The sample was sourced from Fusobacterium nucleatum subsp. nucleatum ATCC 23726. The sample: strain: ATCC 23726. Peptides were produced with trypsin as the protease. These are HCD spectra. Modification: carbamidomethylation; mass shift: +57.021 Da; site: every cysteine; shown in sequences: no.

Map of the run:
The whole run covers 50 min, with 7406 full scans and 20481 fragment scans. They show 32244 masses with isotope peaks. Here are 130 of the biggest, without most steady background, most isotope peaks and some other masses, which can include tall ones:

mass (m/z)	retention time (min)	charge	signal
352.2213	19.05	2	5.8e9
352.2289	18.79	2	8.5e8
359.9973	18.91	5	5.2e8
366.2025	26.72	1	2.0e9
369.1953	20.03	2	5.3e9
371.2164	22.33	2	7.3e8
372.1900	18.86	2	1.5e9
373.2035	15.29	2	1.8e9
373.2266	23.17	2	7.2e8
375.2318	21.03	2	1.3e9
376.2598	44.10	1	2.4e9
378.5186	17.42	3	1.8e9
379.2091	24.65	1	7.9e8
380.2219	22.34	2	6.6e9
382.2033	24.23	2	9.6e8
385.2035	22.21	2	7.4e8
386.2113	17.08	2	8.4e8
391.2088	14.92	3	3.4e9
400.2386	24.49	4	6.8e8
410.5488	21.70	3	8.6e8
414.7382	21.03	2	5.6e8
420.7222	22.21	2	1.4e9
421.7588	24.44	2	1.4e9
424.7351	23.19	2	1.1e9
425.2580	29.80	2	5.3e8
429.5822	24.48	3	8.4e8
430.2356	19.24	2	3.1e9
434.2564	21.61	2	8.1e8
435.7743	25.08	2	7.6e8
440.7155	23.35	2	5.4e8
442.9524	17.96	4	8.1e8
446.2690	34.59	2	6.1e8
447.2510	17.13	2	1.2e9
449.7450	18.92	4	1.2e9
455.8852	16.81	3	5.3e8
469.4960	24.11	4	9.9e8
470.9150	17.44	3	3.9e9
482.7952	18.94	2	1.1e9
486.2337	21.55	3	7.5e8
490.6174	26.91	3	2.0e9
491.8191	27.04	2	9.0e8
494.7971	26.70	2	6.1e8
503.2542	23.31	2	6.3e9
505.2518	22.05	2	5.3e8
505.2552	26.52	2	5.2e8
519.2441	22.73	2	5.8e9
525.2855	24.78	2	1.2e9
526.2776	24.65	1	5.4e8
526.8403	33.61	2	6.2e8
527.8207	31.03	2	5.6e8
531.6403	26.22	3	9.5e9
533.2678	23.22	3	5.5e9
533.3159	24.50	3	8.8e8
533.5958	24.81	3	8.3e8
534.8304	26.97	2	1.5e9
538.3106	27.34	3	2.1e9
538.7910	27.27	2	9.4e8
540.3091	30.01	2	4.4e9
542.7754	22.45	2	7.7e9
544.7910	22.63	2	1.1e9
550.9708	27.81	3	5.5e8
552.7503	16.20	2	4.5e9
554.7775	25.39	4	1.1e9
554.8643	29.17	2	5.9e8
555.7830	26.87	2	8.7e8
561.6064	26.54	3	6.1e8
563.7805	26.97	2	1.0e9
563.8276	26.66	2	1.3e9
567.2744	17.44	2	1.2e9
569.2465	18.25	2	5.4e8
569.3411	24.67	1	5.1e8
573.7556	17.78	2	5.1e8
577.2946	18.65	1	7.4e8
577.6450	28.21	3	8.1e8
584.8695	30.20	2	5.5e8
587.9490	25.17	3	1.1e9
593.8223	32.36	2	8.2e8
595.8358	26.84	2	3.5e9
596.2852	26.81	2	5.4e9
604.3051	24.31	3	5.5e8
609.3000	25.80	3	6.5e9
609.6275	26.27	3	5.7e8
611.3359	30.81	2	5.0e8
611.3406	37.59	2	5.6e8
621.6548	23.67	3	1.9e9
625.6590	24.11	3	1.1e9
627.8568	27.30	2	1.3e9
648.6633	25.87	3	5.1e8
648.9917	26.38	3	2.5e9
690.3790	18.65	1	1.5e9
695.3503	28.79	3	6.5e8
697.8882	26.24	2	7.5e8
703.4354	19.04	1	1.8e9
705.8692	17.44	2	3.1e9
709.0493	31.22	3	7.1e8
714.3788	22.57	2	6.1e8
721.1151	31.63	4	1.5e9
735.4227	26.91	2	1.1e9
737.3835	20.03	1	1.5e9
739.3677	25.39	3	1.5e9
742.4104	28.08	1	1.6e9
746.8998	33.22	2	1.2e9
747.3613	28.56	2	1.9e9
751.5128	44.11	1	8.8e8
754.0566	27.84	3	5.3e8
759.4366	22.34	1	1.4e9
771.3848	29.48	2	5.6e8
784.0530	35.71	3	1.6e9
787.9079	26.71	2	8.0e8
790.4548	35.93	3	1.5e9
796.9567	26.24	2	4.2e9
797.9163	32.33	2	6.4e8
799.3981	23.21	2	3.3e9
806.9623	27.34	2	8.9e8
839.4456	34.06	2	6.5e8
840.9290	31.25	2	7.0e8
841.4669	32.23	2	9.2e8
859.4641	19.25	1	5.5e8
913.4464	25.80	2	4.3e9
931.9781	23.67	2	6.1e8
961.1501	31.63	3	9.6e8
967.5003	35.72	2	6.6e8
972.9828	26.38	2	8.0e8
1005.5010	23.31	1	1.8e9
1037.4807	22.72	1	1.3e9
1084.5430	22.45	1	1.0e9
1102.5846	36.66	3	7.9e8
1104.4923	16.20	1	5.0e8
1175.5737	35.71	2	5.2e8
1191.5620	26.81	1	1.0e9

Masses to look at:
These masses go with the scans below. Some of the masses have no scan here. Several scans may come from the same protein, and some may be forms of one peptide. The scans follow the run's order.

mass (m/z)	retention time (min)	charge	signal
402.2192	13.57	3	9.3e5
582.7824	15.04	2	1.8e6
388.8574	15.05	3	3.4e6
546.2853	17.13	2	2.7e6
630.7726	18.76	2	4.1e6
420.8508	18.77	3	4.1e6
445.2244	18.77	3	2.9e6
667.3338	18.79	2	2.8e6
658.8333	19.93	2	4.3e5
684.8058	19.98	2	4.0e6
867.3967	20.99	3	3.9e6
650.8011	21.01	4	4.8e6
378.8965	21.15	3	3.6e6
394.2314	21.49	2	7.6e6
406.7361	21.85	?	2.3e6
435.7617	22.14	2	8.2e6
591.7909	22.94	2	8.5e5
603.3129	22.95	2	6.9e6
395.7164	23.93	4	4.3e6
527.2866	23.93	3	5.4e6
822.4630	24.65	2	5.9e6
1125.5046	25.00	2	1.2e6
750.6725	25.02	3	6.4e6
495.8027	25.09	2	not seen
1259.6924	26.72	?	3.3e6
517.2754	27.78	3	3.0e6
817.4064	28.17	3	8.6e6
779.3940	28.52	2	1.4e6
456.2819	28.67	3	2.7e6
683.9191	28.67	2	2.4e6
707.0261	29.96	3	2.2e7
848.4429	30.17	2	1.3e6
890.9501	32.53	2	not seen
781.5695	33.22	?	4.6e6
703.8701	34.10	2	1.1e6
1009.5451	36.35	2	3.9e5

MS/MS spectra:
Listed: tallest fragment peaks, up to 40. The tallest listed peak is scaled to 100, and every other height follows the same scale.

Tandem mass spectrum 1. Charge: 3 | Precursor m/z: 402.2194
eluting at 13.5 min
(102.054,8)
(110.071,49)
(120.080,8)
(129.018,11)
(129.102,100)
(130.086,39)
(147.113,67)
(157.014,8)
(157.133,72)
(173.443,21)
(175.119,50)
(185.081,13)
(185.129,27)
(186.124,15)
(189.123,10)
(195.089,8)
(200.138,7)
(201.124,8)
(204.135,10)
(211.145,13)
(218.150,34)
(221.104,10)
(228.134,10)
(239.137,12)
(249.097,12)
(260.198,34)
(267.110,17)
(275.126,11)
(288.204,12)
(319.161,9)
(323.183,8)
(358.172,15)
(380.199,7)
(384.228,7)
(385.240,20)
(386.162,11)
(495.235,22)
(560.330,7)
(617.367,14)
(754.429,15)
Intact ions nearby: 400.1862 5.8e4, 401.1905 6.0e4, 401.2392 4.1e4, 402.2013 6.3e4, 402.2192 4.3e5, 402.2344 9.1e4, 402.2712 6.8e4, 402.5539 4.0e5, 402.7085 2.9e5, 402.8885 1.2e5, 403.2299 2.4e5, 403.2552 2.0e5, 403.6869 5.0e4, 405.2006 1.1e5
Best candidate: ALEHHGKGDLK (fairly high)
Peak identities: 147.113 -> y1; 260.198 -> y2; 560.330 -> y5; 617.367 -> y6; 754.429 -> y7; 185.129 -> b2; 129.102 -> y1-H2O; 130.086 -> y1-NH3; 157.133 -> a2; 323.183 -> internal HGK; 358.172 -> internal GKGD; 102.054 -> immonium E; 110.071 -> immonium H

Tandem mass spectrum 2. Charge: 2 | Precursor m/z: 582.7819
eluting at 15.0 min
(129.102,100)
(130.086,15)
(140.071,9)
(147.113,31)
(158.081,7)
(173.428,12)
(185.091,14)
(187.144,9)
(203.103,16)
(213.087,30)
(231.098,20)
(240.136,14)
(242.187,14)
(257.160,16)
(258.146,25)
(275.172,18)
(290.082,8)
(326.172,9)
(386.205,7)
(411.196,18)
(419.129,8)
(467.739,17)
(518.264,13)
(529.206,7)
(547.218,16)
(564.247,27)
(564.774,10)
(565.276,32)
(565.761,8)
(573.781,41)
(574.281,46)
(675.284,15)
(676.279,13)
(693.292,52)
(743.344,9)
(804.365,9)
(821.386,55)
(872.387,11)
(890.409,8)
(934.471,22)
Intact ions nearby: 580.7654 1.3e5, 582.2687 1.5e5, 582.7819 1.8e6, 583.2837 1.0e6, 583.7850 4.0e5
Best candidate: ETLKECEQK (high)
Peak identities: 147.113 -> y1; 275.172 -> y2; 564.247 -> y4; 693.292 -> y5; 821.386 -> y6; 411.196 -> y6++; 934.471 -> y7; 467.739 -> y7++; 518.264 -> y8++; 231.098 -> b2; 129.102 -> y1-H2O; 130.086 -> y1-NH3; 257.160 -> y2-H2O; 258.146 -> y2-NH3; 386.205 -> y3-H2O; 547.218 -> y4-NH3; 675.284 -> y5-H2O; 804.365 -> y6-NH3; 213.087 -> b2-H2O; 326.172 -> b3-H2O; 743.344 -> b6-H2O; 872.387 -> b7-H2O; 203.103 -> a2; 573.781 -> p-H2O++; 242.187 -> internal LK; 290.082 -> internal EC; 574.281 -> p-H2O++ 13C

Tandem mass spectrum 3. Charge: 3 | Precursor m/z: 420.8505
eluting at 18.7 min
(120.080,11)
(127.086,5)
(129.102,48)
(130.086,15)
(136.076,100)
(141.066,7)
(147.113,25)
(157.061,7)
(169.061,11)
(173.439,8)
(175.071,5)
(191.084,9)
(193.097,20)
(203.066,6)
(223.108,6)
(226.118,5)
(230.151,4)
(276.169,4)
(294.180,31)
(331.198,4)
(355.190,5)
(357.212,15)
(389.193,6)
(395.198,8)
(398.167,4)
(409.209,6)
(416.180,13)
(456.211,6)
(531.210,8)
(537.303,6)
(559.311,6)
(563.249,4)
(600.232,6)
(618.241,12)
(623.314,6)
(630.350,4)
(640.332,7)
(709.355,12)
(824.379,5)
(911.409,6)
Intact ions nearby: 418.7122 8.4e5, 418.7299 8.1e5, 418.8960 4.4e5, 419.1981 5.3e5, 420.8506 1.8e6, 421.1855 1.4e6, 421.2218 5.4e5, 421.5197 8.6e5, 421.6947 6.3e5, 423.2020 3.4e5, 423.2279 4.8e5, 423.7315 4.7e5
Best candidate: EGYSDGDKDFK (high)
Peak identities: 147.113 -> y1; 294.180 -> y2; 409.209 -> y3; 537.303 -> y4; 709.355 -> y6; 824.379 -> y7; 911.409 -> y8; 456.211 -> y8++; 129.102 -> y1-H2O; 130.086 -> y1-NH3; 276.169 -> y2-H2O; 169.061 -> b2-H2O; 175.071 -> internal SD-CO; 203.066 -> internal SD; 416.180 -> internal DGDK; 120.080 -> immonium F; 136.076 -> immonium Y

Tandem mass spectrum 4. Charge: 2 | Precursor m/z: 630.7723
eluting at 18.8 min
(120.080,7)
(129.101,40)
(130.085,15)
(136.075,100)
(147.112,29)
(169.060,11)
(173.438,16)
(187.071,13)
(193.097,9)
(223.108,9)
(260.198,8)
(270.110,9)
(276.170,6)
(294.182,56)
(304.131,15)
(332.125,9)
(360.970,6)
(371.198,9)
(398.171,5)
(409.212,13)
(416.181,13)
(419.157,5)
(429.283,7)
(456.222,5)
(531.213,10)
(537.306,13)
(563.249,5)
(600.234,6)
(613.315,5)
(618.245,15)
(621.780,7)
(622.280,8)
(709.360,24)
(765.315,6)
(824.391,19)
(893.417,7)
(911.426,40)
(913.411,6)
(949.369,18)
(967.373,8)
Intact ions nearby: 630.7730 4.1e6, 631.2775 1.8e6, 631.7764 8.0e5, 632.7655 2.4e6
The same neutral mass as scan 3, at another charge and at about the same time. Shared peaks include that scan's y1, y2, y3, y4, y6, y7 and y8.
Best candidate: EGYSDGDKDFK (high)
Peak identities: 147.112 -> y1; 294.182 -> y2; 409.212 -> y3; 537.306 -> y4; 709.360 -> y6; 824.391 -> y7; 911.426 -> y8; 187.071 -> b2; 967.373 -> b9; 130.085 -> y1-NH3; 893.417 -> y8-H2O; 169.060 -> b2-H2O; 332.125 -> b3-H2O; 419.157 -> b4-H2O; 949.369 -> b9-H2O; 621.780 -> p-H2O++; 416.181 -> internal DGDK; 120.080 -> immonium F; 136.075 -> immonium Y; 622.280 -> p-H2O++ 13C

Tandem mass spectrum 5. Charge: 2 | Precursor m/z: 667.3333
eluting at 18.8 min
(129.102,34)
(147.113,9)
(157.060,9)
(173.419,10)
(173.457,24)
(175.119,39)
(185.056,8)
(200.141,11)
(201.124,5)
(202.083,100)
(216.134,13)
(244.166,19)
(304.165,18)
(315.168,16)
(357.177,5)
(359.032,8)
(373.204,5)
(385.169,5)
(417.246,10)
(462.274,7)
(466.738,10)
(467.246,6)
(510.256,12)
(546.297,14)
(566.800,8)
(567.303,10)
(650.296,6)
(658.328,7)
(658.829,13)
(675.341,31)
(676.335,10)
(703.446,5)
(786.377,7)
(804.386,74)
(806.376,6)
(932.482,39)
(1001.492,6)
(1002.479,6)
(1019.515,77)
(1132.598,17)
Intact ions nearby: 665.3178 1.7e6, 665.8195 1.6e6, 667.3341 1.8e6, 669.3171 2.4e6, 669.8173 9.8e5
Best candidate: SNLSKEEEIER (high)
Peak identities: 175.119 -> y1; 304.165 -> y2; 417.246 -> y3; 546.297 -> y4; 675.341 -> y5; 804.386 -> y6; 932.482 -> y7; 466.738 -> y7++; 1019.515 -> y8; 510.256 -> y8++; 1132.598 -> y9; 566.800 -> y9++; 202.083 -> b2; 315.168 -> b3; 786.377 -> y6-H2O; 1001.492 -> y8-H2O; 1002.479 -> y8-NH3; 185.056 -> b2-NH3; 385.169 -> b4-NH3; 658.328 -> p-H2O++; 658.829 -> p-NH3++; 201.124 -> internal LS; 216.134 -> internal SK; 567.303 -> y9++ 13C

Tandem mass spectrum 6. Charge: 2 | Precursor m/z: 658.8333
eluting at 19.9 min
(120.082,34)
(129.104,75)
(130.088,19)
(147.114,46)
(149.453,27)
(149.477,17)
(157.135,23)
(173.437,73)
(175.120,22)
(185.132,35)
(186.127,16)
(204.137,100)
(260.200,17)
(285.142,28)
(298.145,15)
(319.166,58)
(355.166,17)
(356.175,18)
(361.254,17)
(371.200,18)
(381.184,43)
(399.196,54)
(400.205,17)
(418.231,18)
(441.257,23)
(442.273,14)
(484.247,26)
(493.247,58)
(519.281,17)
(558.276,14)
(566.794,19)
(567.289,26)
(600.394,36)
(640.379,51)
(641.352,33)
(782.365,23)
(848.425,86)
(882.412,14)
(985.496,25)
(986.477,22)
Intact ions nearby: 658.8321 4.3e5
Best candidate: IAFHSNQTVDGK (high)
Peak identities: 147.114 -> y1; 204.137 -> y2; 319.166 -> y3; 418.231 -> y4; 519.281 -> y5; 848.425 -> y8; 985.496 -> y9; 493.247 -> y9++; 185.132 -> b2; 129.104 -> y1-H2O; 130.088 -> y1-NH3; 186.127 -> y2-H2O; 484.247 -> y9-H2O++; 558.276 -> y10-NH3++; 882.412 -> b8-NH3; 157.135 -> a2; 356.175 -> internal AFH; 120.082 -> immonium F

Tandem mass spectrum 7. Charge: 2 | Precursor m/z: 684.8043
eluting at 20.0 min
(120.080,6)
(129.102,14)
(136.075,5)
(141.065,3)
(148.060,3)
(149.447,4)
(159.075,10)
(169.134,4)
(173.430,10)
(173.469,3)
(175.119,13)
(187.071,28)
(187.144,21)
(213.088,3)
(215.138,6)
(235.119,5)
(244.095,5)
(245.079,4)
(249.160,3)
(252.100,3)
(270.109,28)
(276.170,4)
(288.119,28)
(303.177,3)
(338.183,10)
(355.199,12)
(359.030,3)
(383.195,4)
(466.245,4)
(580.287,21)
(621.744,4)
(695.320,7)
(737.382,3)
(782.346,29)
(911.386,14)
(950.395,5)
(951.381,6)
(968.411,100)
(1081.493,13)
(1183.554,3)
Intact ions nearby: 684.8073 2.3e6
Best candidate: GETIGESDNYQR (high)
Peak identities: 175.119 -> y1; 303.177 -> y2; 466.245 -> y3; 580.287 -> y4; 695.320 -> y5; 782.346 -> y6; 911.386 -> y7; 968.411 -> y8; 1081.493 -> y9; 187.071 -> b2; 288.119 -> b3; 950.395 -> y8-H2O; 951.381 -> y8-NH3; 270.109 -> b3-H2O; 383.195 -> b4-H2O; 159.075 -> a2; 187.144 -> internal TI-CO; 215.138 -> internal TI; 136.075 -> immonium Y

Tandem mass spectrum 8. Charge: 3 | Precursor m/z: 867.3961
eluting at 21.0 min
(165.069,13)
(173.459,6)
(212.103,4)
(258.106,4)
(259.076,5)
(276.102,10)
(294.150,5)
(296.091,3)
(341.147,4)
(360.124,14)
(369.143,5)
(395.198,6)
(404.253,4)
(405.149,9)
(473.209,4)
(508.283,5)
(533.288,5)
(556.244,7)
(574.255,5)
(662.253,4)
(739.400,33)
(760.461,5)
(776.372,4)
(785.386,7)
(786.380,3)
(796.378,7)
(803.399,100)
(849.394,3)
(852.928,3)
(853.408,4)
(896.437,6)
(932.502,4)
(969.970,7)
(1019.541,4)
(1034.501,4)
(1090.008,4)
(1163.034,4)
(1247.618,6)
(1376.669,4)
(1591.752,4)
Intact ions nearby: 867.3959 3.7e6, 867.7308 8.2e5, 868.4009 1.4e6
Best candidate: M[+15.9949]QEQEFSLSQENNSGDKVEKEK (high)
Peak identities: 404.253 -> y3; 533.288 -> y4; 760.461 -> y6; 932.502 -> y8; 1019.541 -> y9; 1247.618 -> y11; 1376.669 -> y12; 1591.752 -> y14; 796.378 -> y14++; 852.928 -> y15++; 896.437 -> y16++; 969.970 -> y17++; 1034.501 -> y18++; 276.102 -> b2; 405.149 -> b3; 662.253 -> b5; 1163.034 -> b20++; 1090.008 -> y19-NH3++; 212.103 -> b2-CH4SO; 259.076 -> b2-NH3; 341.147 -> b3-CH4SO

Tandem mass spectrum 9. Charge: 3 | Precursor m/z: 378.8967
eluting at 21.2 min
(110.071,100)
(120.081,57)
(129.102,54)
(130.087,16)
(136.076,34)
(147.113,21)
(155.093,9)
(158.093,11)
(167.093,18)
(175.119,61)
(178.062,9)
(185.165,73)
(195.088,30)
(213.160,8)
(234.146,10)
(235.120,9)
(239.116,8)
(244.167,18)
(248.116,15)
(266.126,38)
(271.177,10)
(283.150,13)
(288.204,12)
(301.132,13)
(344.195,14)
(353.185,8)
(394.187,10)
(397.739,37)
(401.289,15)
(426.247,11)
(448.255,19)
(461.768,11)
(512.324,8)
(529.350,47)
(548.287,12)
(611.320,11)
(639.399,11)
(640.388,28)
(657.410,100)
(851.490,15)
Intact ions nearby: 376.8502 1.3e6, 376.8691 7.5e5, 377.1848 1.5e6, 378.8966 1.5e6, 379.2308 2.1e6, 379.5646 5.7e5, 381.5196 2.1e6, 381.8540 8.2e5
Best candidate: VIAGHQQLLR (high)
Peak identities: 175.119 -> y1; 288.204 -> y2; 401.289 -> y3; 529.350 -> y4; 657.410 -> y5; 397.739 -> y6++; 851.490 -> y7; 426.247 -> y7++; 461.768 -> y8++; 213.160 -> b2; 158.093 -> y1-NH3; 271.177 -> y2-NH3; 512.324 -> y4-NH3; 640.388 -> y5-NH3; 185.165 -> a2; 167.093 -> internal GH-CO; 195.088 -> internal GH; 266.126 -> internal HQ; 394.187 -> internal HQQ; 110.071 -> immonium H

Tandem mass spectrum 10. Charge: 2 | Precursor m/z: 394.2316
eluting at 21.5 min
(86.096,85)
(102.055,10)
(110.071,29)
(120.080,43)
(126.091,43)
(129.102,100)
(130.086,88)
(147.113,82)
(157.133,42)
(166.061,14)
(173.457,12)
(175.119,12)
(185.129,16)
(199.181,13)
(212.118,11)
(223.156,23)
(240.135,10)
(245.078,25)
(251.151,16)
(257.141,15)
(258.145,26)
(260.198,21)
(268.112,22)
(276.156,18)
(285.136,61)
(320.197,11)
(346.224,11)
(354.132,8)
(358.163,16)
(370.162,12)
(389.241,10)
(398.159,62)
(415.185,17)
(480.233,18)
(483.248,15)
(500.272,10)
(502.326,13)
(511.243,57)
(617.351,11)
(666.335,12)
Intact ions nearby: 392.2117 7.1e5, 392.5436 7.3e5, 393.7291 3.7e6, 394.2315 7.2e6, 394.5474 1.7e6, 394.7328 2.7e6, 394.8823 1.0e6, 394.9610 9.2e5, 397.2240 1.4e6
Best candidate: LGVEIEK (low); or IGDEIIK (very low); or DGLEIIK (very low)
Peak identities (best match): 147.113 -> y1; 276.156 -> y2; 389.241 -> y3; 617.351 -> y5; 129.102 -> y1-H2O; 130.086 -> y1-NH3; 258.145 -> y2-H2O; 500.272 -> y4-H2O; 86.096 -> immonium L/I; 102.055 -> immonium E

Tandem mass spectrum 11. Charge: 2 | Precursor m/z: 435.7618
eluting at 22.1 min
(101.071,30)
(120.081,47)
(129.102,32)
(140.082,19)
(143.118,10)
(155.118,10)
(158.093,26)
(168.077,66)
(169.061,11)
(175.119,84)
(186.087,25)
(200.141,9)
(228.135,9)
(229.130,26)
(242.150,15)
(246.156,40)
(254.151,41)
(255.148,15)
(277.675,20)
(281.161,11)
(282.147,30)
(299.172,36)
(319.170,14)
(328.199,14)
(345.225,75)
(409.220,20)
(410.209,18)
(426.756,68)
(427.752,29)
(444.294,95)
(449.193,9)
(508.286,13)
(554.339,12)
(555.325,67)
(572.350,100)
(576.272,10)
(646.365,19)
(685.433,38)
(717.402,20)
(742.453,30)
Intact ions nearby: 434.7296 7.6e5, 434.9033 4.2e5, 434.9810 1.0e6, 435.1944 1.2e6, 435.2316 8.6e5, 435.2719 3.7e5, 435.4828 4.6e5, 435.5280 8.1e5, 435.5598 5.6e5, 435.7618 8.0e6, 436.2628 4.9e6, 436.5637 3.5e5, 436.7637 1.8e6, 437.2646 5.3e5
Best candidate: QGIQVVAR (high)
Peak identities: 175.119 -> y1; 246.156 -> y2; 345.225 -> y3; 444.294 -> y4; 572.350 -> y5; 685.433 -> y6; 742.453 -> y7; 186.087 -> b2; 299.172 -> b3; 229.130 -> y2-NH3; 328.199 -> y3-NH3; 555.325 -> y5-NH3; 168.077 -> b2-H2O; 169.061 -> b2-NH3; 281.161 -> b3-H2O; 282.147 -> b3-NH3; 409.220 -> b4-H2O; 508.286 -> b5-H2O; 101.071 -> a1; 158.093 -> a2; 426.756 -> p-H2O++; 200.141 -> internal QV-CO; 228.135 -> internal QV; 242.150 -> internal IQ

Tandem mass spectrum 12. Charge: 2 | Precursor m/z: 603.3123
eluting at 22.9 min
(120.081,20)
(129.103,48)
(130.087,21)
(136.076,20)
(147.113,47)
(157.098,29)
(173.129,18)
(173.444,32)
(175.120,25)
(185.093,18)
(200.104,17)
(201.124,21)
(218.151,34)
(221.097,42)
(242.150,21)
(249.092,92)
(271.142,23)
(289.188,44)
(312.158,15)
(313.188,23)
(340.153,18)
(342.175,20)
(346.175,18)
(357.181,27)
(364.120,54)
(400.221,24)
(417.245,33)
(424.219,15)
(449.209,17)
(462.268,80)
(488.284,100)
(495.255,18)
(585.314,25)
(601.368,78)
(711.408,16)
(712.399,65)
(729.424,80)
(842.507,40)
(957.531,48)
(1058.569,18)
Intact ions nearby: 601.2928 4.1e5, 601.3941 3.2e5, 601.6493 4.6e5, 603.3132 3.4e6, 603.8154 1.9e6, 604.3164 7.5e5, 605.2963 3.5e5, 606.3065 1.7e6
Best candidate: M[+15.9949]TDIQIAQAAK (high)
Peak identities: 147.113 -> y1; 218.151 -> y2; 289.188 -> y3; 417.245 -> y4; 488.284 -> y5; 601.368 -> y6; 729.424 -> y7; 842.507 -> y8; 957.531 -> y9; 1058.569 -> y10; 249.092 -> b2; 364.120 -> b3; 129.103 -> y1-H2O; 130.087 -> y1-NH3; 201.124 -> y2-NH3; 400.221 -> y4-NH3; 712.399 -> y7-NH3; 185.093 -> b2-CH4SO; 221.097 -> a2; 200.104 -> internal AQ; 242.150 -> internal IQ; 271.142 -> internal AQA; 313.188 -> internal QIA

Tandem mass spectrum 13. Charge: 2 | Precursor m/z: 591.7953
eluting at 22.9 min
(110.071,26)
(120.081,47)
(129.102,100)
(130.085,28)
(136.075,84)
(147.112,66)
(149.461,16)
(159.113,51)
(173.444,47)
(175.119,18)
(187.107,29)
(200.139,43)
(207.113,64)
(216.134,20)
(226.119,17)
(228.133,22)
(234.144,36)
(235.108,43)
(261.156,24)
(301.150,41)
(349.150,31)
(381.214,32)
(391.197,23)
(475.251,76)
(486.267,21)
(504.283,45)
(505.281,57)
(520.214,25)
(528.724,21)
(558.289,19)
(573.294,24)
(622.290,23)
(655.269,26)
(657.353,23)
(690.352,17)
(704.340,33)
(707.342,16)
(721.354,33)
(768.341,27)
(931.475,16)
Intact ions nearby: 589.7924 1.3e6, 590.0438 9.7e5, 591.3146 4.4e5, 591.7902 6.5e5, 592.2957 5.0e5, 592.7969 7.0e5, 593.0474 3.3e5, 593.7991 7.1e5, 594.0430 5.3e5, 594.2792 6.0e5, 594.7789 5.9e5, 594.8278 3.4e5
Best candidate: AYNIVM[+15.9949]PSSGK (high)
Peak identities: 147.112 -> y1; 475.251 -> y5; 622.290 -> y6; 721.354 -> y7; 235.108 -> b2; 349.150 -> b3; 129.102 -> y1-H2O; 130.085 -> y1-NH3; 187.107 -> y2-NH3; 558.289 -> y6-CH4SO; 657.353 -> y7-CH4SO; 207.113 -> a2; 391.197 -> internal YNI; 136.075 -> immonium Y

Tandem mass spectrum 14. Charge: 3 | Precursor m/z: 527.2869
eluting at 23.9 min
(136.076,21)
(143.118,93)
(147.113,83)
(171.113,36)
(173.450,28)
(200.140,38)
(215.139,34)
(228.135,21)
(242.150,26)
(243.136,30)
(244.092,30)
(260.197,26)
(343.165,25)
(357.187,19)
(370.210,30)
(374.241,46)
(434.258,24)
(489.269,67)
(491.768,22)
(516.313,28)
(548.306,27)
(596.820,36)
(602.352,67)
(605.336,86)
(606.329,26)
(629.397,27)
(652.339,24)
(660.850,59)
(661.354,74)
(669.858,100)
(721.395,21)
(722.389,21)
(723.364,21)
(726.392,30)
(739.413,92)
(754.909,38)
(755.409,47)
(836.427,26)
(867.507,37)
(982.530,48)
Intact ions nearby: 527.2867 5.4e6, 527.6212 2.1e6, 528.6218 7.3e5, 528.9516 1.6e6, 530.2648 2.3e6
Best candidate: AGLENLDKHIDNIK (high)
Peak identities: 147.113 -> y1; 260.197 -> y2; 374.241 -> y3; 489.269 -> y4; 602.352 -> y5; 739.413 -> y6; 370.210 -> y6++; 867.507 -> y7; 434.258 -> y7++; 982.530 -> y8; 491.768 -> y8++; 548.306 -> y9++; 605.336 -> y10++; 669.858 -> y11++; 726.392 -> y12++; 754.909 -> y13++; 242.150 -> b3; 721.395 -> y6-H2O; 722.389 -> y6-NH3; 596.820 -> y10-NH3++; 660.850 -> y11-H2O++; 143.118 -> internal GL-CO; 171.113 -> internal GL; 200.140 -> internal NL-CO; 215.139 -> internal LE-CO; 228.135 -> internal NL; 243.136 -> internal LE; 244.092 -> internal EN; 661.354 -> y11-H2O++ 13C; 755.409 -> y13++ 13C

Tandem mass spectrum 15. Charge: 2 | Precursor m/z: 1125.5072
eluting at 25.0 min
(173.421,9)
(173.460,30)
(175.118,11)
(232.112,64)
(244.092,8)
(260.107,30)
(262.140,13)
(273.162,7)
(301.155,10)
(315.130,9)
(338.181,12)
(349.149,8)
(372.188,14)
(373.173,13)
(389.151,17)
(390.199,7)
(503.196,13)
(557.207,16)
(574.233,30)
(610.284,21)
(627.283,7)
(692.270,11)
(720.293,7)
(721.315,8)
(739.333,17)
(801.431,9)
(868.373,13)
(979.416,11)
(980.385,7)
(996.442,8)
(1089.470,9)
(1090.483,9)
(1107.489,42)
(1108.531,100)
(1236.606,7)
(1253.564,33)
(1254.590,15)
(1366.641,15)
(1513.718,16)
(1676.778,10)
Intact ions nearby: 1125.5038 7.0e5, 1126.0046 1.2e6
Best candidate: CVENAYFIKEQEEGYQDK (high)
Peak identities: 262.140 -> y2; 390.199 -> y3; 610.284 -> y5; 739.333 -> y6; 868.373 -> y7; 996.442 -> y8; 1253.564 -> y10; 627.283 -> y10++; 1366.641 -> y11; 1513.718 -> y12; 1676.778 -> y13; 260.107 -> b2; 389.151 -> b3; 503.196 -> b4; 574.233 -> b5; 1254.590 -> b10; 372.188 -> y3-H2O; 373.173 -> y3-NH3; 721.315 -> y6-H2O; 557.207 -> b5-NH3; 1108.531 -> b9-NH3; 232.112 -> a2; 244.092 -> internal EN; 315.130 -> internal ENA; 349.149 -> internal NAY

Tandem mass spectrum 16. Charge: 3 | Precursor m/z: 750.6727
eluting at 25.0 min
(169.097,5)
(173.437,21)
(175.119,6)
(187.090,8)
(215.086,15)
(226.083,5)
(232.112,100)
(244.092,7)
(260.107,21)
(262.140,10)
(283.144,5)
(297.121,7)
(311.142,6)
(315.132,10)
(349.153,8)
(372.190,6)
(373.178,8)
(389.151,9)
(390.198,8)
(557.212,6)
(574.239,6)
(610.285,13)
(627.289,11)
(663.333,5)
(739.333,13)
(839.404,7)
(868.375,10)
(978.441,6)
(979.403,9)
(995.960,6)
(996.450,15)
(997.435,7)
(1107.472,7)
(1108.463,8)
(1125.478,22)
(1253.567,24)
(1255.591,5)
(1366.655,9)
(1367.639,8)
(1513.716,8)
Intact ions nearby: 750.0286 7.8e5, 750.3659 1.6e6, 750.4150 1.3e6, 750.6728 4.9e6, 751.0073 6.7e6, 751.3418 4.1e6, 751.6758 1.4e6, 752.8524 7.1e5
The same neutral mass as scan 15, in a different charge state and at about the same time. The peaks in common include that scan's y3, y5, y6, y7, y10, y10++, y11 and y12.
Best candidate: CVENAYFIKEQEEGYQDK (high)
Peak identities: 262.140 -> y2; 390.198 -> y3; 610.285 -> y5; 739.333 -> y6; 868.375 -> y7; 1125.478 -> y9; 1253.567 -> y10; 627.289 -> y10++; 1366.655 -> y11; 1513.716 -> y12; 995.960 -> y16++; 260.107 -> b2; 389.151 -> b3; 574.239 -> b5; 997.435 -> b8; 372.190 -> y3-H2O; 373.178 -> y3-NH3; 187.090 -> y3-NH3++; 979.403 -> y8-NH3; 1107.472 -> y9-H2O; 1108.463 -> y9-NH3; 557.212 -> b5-NH3; 232.112 -> a2; 226.083 -> internal EN-H2O; 244.092 -> internal EN; 283.144 -> internal YF-CO; 297.121 -> internal ENA-H2O; 311.142 -> internal YF; 315.132 -> internal ENA; 349.153 -> internal NAY

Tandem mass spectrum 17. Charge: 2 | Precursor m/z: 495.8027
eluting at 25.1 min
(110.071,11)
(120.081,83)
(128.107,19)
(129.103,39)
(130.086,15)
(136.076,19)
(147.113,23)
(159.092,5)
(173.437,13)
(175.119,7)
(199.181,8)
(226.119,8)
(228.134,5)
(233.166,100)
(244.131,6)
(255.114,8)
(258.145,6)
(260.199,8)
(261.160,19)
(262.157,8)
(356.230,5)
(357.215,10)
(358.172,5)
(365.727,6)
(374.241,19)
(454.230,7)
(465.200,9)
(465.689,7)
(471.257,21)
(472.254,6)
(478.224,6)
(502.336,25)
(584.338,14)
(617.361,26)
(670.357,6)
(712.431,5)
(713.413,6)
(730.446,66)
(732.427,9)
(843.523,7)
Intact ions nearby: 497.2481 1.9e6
Best candidate: FILDKNLK (high)
Peak identities: 147.113 -> y1; 260.199 -> y2; 502.336 -> y4; 730.446 -> y6; 365.727 -> y6++; 843.523 -> y7; 261.160 -> b2; 374.241 -> b3; 617.361 -> b5; 129.103 -> y1-H2O; 130.086 -> y1-NH3; 357.215 -> y3-NH3; 712.431 -> y6-H2O; 713.413 -> y6-NH3; 356.230 -> b3-H2O; 471.257 -> b4-H2O; 233.166 -> a2; 228.134 -> internal NL; 244.131 -> internal DK; 358.172 -> internal DKN; 120.081 -> immonium F

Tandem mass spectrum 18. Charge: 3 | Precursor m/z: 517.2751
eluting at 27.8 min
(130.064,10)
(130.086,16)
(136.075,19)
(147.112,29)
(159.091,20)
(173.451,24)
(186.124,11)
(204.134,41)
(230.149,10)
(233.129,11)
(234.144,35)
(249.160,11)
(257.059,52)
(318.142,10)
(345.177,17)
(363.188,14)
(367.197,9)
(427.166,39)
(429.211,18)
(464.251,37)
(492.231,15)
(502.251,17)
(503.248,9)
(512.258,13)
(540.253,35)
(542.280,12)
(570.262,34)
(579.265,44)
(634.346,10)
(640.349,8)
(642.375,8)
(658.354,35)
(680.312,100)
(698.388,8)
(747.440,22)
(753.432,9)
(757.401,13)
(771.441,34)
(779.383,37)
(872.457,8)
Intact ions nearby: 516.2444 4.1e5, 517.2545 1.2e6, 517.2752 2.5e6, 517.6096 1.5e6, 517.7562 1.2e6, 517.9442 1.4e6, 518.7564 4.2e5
Best candidate: TKIEWLVTSEESK (high)
Peak identities: 147.112 -> y1; 234.144 -> y2; 363.188 -> y3; 492.231 -> y4; 579.265 -> y5; 680.312 -> y6; 779.383 -> y7; 230.149 -> b2; 658.354 -> b5; 771.441 -> b6; 130.086 -> y1-NH3; 345.177 -> y3-H2O; 640.349 -> b5-H2O; 753.432 -> b6-H2O; 429.211 -> internal IEW; 159.091 -> immonium W

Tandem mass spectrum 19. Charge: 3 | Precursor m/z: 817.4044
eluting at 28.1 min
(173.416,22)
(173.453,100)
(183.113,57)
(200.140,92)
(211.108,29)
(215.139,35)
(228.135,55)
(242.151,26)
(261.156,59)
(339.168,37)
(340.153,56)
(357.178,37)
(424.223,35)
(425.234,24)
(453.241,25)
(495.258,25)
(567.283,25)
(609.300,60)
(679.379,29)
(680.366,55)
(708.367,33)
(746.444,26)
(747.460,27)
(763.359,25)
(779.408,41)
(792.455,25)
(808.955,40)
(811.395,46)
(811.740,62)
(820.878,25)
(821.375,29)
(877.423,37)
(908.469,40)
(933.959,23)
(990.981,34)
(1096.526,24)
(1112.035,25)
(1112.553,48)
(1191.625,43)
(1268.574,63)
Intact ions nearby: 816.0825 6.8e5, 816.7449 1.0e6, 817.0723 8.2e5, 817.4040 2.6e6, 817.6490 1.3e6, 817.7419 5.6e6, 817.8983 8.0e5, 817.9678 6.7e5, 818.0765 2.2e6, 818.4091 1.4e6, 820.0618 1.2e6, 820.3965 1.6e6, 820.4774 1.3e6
Best candidate: QVELNLLDEKGDSTEAVNAYNK (high)
Peak identities: 261.156 -> y2; 424.223 -> y3; 495.258 -> y4; 609.300 -> y5; 708.367 -> y6; 779.408 -> y7; 1096.526 -> y10; 1268.574 -> y12; 763.359 -> y14++; 820.878 -> y15++; 877.423 -> y16++; 933.959 -> y17++; 990.981 -> y18++; 1112.035 -> y20++; 228.135 -> b2; 357.178 -> b3; 211.108 -> b2-NH3; 339.168 -> b3-H2O; 340.153 -> b3-NH3; 453.241 -> b4-NH3; 567.283 -> b5-NH3; 679.379 -> b6-H2O; 680.366 -> b6-NH3; 792.455 -> b7-H2O; 908.469 -> b8-NH3; 200.140 -> a2; 811.395 -> p-H2O+++; 811.740 -> p-NH3+++; 821.375 -> y15++ 13C

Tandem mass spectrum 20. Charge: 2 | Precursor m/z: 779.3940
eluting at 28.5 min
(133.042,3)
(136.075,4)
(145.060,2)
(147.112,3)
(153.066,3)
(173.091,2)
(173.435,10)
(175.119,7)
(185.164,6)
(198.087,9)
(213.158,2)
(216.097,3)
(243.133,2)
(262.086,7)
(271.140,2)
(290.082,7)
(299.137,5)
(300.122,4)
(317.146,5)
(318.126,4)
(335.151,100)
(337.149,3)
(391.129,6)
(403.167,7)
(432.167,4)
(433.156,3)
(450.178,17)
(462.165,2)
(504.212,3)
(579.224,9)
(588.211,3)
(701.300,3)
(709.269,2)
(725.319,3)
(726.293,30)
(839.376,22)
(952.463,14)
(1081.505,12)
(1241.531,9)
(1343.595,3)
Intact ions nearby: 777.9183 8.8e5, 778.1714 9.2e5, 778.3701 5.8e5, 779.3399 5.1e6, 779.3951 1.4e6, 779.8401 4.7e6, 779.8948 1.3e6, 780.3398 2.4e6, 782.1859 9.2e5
Best candidate: IVNGDYTFDSVVTK (low)
Peak identities: 147.112 -> y1; 213.158 -> b2; 185.164 -> a2; 136.075 -> immonium Y

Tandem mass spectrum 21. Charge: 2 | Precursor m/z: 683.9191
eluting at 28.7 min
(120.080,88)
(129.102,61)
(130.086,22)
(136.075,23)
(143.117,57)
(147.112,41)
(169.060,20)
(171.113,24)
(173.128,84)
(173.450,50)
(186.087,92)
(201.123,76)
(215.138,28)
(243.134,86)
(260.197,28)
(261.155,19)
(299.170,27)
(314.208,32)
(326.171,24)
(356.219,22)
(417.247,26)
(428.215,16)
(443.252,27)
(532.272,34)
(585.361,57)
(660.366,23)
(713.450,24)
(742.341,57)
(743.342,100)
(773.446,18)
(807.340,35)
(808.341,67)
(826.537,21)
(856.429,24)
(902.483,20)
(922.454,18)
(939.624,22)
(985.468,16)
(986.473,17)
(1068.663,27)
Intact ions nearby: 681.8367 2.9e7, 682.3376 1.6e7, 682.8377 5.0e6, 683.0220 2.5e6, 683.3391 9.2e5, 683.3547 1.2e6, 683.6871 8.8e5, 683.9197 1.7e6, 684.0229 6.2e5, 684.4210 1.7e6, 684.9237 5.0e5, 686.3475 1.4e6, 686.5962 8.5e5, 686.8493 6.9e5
Best candidate: GQIELLKPVEIK (high)
Peak identities: 147.112 -> y1; 260.197 -> y2; 585.361 -> y5; 713.450 -> y6; 826.537 -> y7; 939.624 -> y8; 1068.663 -> y9; 186.087 -> b2; 299.170 -> b3; 428.215 -> b4; 129.102 -> y1-H2O; 130.086 -> y1-NH3; 169.060 -> b2-NH3; 326.171 -> internal PVE; 356.219 -> internal IEL

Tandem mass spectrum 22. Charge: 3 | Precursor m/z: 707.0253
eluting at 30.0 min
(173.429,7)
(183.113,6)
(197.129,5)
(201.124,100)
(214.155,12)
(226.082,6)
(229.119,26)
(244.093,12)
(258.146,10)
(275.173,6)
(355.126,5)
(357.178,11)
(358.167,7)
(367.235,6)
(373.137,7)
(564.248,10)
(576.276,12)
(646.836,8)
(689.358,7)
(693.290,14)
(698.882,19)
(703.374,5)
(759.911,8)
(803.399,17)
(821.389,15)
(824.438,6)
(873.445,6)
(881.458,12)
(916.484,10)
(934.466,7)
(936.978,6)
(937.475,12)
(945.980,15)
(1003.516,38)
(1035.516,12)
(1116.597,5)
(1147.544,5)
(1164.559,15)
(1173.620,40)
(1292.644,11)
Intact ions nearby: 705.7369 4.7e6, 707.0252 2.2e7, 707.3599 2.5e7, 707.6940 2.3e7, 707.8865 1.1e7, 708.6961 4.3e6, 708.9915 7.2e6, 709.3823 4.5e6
Relative to scan 2, this peptide measures about 954.50 Da heavier. The peaks in common include scan 2's y2, y4, y5, y6 and y7.
Best candidate: DLENELLKETLKECEQK (high)
Peak identities: 275.173 -> y2; 564.248 -> y4; 693.290 -> y5; 821.389 -> y6; 934.466 -> y7; 1035.516 -> y8; 1164.559 -> y9; 1292.644 -> y10; 646.836 -> y10++; 703.374 -> y11++; 759.911 -> y12++; 824.438 -> y13++; 881.458 -> y14++; 945.980 -> y15++; 229.119 -> b2; 358.167 -> b3; 258.146 -> y2-NH3; 1147.544 -> y9-NH3; 936.978 -> y15-H2O++; 937.475 -> y15-NH3++; 201.124 -> a2; 226.082 -> internal EN-H2O; 244.093 -> internal EN; 355.126 -> internal ENE-H2O; 357.178 -> internal LEN; 373.137 -> internal ENE

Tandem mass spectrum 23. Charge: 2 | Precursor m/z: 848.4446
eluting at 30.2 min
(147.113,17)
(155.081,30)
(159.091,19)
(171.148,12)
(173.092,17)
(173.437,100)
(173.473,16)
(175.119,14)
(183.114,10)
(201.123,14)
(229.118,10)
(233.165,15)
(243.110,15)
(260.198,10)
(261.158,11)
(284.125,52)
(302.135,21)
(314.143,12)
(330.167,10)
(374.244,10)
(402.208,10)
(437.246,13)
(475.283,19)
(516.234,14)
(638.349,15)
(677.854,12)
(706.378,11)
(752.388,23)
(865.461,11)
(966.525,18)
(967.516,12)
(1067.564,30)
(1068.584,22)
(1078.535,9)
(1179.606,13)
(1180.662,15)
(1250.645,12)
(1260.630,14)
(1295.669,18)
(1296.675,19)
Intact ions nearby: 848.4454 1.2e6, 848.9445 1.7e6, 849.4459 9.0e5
Best candidate: ATEVDITTLNYTNLK (high)
Peak identities: 147.113 -> y1; 260.198 -> y2; 374.244 -> y3; 475.283 -> y4; 638.349 -> y5; 752.388 -> y6; 865.461 -> y7; 966.525 -> y8; 1067.564 -> y9; 1180.662 -> y10; 1295.669 -> y11; 173.092 -> b2; 302.135 -> b3; 516.234 -> b5; 155.081 -> b2-H2O; 284.125 -> b3-H2O; 201.123 -> internal EV-CO; 229.118 -> internal EV; 330.167 -> internal TEV; 1296.675 -> y11 13C

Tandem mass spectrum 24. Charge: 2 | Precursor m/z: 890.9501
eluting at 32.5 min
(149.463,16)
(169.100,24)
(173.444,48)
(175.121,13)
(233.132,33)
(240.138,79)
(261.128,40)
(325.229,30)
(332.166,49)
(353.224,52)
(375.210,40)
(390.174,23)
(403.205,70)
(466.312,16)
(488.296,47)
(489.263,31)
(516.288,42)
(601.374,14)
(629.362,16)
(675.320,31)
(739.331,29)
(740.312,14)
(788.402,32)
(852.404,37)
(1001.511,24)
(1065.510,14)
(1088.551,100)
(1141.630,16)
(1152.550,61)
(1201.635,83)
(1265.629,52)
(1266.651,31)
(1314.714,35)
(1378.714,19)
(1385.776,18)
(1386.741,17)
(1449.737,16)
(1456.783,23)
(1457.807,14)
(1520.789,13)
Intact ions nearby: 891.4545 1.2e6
Best candidate: YPAAIISNVLGEGM[+15.9949]SSR (high)
Peak identities: 175.121 -> y1; 852.404 -> y8; 1065.510 -> y10; 1152.550 -> y11; 1265.629 -> y12; 1378.714 -> y13; 1449.737 -> y14; 1520.789 -> y15; 261.128 -> b2; 332.166 -> b3; 403.205 -> b4; 516.288 -> b5; 629.362 -> b6; 788.402 -> y8-CH4SO; 1001.511 -> y10-CH4SO; 1088.551 -> y11-CH4SO; 1201.635 -> y12-CH4SO; 1314.714 -> y13-CH4SO; 1456.783 -> y15-CH4SO; 233.132 -> a2; 488.296 -> a5; 601.374 -> a6; 240.138 -> internal PAA; 353.224 -> internal PAAI

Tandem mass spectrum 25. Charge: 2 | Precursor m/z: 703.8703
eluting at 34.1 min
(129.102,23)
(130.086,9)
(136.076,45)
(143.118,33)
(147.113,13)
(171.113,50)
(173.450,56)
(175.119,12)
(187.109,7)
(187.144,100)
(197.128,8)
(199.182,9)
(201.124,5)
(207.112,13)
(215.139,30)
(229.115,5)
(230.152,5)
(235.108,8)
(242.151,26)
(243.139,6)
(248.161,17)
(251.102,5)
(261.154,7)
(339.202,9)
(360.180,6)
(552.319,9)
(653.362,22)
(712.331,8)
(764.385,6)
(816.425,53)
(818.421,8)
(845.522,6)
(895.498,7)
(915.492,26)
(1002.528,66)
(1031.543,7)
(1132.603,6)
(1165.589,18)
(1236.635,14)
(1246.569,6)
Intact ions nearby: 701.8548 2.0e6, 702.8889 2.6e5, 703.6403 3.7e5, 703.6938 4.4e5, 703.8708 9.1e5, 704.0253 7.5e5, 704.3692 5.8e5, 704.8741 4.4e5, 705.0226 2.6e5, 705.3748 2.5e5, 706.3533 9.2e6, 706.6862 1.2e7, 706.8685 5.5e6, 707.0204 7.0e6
Best candidate: GLAYSVYTYLTR (high)
Peak identities: 175.119 -> y1; 552.319 -> y4; 653.362 -> y5; 816.425 -> y6; 915.492 -> y7; 1002.528 -> y8; 1165.589 -> y9; 1236.635 -> y10; 171.113 -> b2; 242.151 -> b3; 143.118 -> a2; 187.109 -> internal SV; 187.144 -> internal LT-CO; 197.128 -> internal LT-H2O; 207.112 -> internal AY-CO; 215.139 -> internal LT; 235.108 -> internal AY; 251.102 -> internal YS; 136.076 -> immonium Y

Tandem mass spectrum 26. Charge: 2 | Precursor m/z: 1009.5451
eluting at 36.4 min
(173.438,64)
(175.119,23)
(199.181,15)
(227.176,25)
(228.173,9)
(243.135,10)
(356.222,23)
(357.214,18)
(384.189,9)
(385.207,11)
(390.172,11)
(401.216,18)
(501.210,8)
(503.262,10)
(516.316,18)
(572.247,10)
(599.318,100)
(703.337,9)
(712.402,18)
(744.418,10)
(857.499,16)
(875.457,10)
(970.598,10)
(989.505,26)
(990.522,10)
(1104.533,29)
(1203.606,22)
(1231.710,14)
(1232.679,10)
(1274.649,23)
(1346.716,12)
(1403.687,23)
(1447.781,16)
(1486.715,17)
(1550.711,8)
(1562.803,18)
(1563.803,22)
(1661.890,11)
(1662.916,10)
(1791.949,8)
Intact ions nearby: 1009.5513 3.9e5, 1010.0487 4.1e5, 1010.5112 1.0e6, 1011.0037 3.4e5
Best candidate: VKEVDTDNFLLIDVLER (high)
Peak identities: 175.119 -> y1; 516.316 -> y4; 744.418 -> y6; 857.499 -> y7; 970.598 -> y8; 1231.710 -> y10; 1346.716 -> y11; 1447.781 -> y12; 1562.803 -> y13; 1661.890 -> y14; 228.173 -> b2; 357.214 -> b3; 1274.649 -> b11; 1563.803 -> y13 13C
Another precursor seems to contribute: ILELM[+15.9949]EAVDNYIPTPER/2 at m/z 1010.01, with 227.176 -> b2; 356.222 -> b3; 401.216 -> y3; 599.318 -> y5; 712.402 -> y6; 989.505 -> y8; 1104.533 -> y9; 1203.606 -> y10; 1403.687 -> y12; 1550.711 -> y13

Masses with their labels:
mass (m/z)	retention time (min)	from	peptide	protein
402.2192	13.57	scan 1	ALEHHGKGDLK	fhs
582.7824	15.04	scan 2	ETLKECEQK	Uncharacterized protein (D5R9W8)
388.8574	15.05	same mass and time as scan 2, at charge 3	ETLKECEQK	Uncharacterized protein (D5R9W8)
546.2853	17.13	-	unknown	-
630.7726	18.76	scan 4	EGYSDGDKDFK	Receptor family ligand-binding protein (D5RB90)
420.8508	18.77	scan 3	EGYSDGDKDFK	Receptor family ligand-binding protein (D5RB90)
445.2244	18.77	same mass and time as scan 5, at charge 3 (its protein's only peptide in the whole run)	SNLSKEEEIER	ptsP (rests on one peptide)
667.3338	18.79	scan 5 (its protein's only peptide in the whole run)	SNLSKEEEIER	ptsP (rests on one peptide)
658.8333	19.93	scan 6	IAFHSNQTVDGK	Amidinotransferase (D5RB03)
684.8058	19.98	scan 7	GETIGESDNYQR	cbiD
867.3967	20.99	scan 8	M[+15.9949]QEQEFSLSQENNSGDKVEKEK	Uncharacterized protein (D5R9W8)
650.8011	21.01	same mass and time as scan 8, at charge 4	M[+15.9949]QEQEFSLSQENNSGDKVEKEK	Uncharacterized protein (D5R9W8)
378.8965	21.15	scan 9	VIAGHQQLLR	rfaE
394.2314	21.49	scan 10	LGVEIEK (uncertain)	-
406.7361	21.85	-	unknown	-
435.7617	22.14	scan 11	QGIQVVAR	Receptor family ligand-binding protein (D5RB90)
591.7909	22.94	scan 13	AYNIVM[+15.9949]PSSGK	rho
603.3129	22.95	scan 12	M[+15.9949]TDIQIAQAAK	fhs
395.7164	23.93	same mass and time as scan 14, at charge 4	AGLENLDKHIDNIK	fhs
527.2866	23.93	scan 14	AGLENLDKHIDNIK	fhs
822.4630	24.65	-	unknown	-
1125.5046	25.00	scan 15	CVENAYFIKEQEEGYQDK	tpl
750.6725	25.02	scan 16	CVENAYFIKEQEEGYQDK	tpl
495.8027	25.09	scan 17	FILDKNLK	Uncharacterized protein (D5R9W8)
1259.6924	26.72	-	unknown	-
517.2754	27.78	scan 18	TKIEWLVTSEESK	Uncharacterized protein (D5R9W8)
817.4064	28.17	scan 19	QVELNLLDEKGDSTEAVNAYNK	Receptor family ligand-binding protein (D5RB90)
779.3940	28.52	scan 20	IVNGDYTFDSVVTK (uncertain)	Receptor family ligand-binding protein (D5RB90), if the peptide is right
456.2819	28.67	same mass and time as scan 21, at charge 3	GQIELLKPVEIK	a variant or close relative of clpX
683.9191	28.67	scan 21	GQIELLKPVEIK	a variant or close relative of clpX
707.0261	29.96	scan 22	DLENELLKETLKECEQK	Uncharacterized protein (D5R9W8)
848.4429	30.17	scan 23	ATEVDITTLNYTNLK	cbiD
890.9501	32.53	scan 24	YPAAIISNVLGEGM[+15.9949]SSR	Peptidase M16 inactive domain protein (D5RAC9)
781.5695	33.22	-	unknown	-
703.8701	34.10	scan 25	GLAYSVYTYLTR	Peptidase M16 inactive domain protein (D5RAC9)
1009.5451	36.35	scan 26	VKEVDTDNFLLIDVLER	Uncharacterized protein (D5R9W8)

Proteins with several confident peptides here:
- Scans 1, 12 and 14: 3 peptides of Formate--tetrahydrofolate ligase (fhs, Q8RHF4). These scans cover residues 1-11 and 331-355 of its 544 residues.
- Scans 2, 8, 17, 18, 22 and 26: 6 peptides of Uncharacterized protein (HMPREF0397_0003, D5R9W8). These scans cover residues 1-22, 68-80, 97-130 and 143-150 of its 329 residues.
- Scans 3, 4, 11 and 19: 3 peptides of Receptor family ligand-binding protein (HMPREF0397_0475, D5RB90). These scans cover residues 75-96 and 197-215 of its 383 residues. Scan 20 may belong here too.
- Scans 7 and 23: 2 peptides of Cobalt-precorrin-5B C(1)-methyltransferase (cbiD, Q8REW8). These scans cover residues 33-47 and 355-366 of its 375 residues.
- Scans 24 and 25: 2 peptides of Peptidase M16 inactive domain protein (HMPREF0397_0164, D5RAC9). These scans cover residues 255-271 and 281-292 of its 408 residues.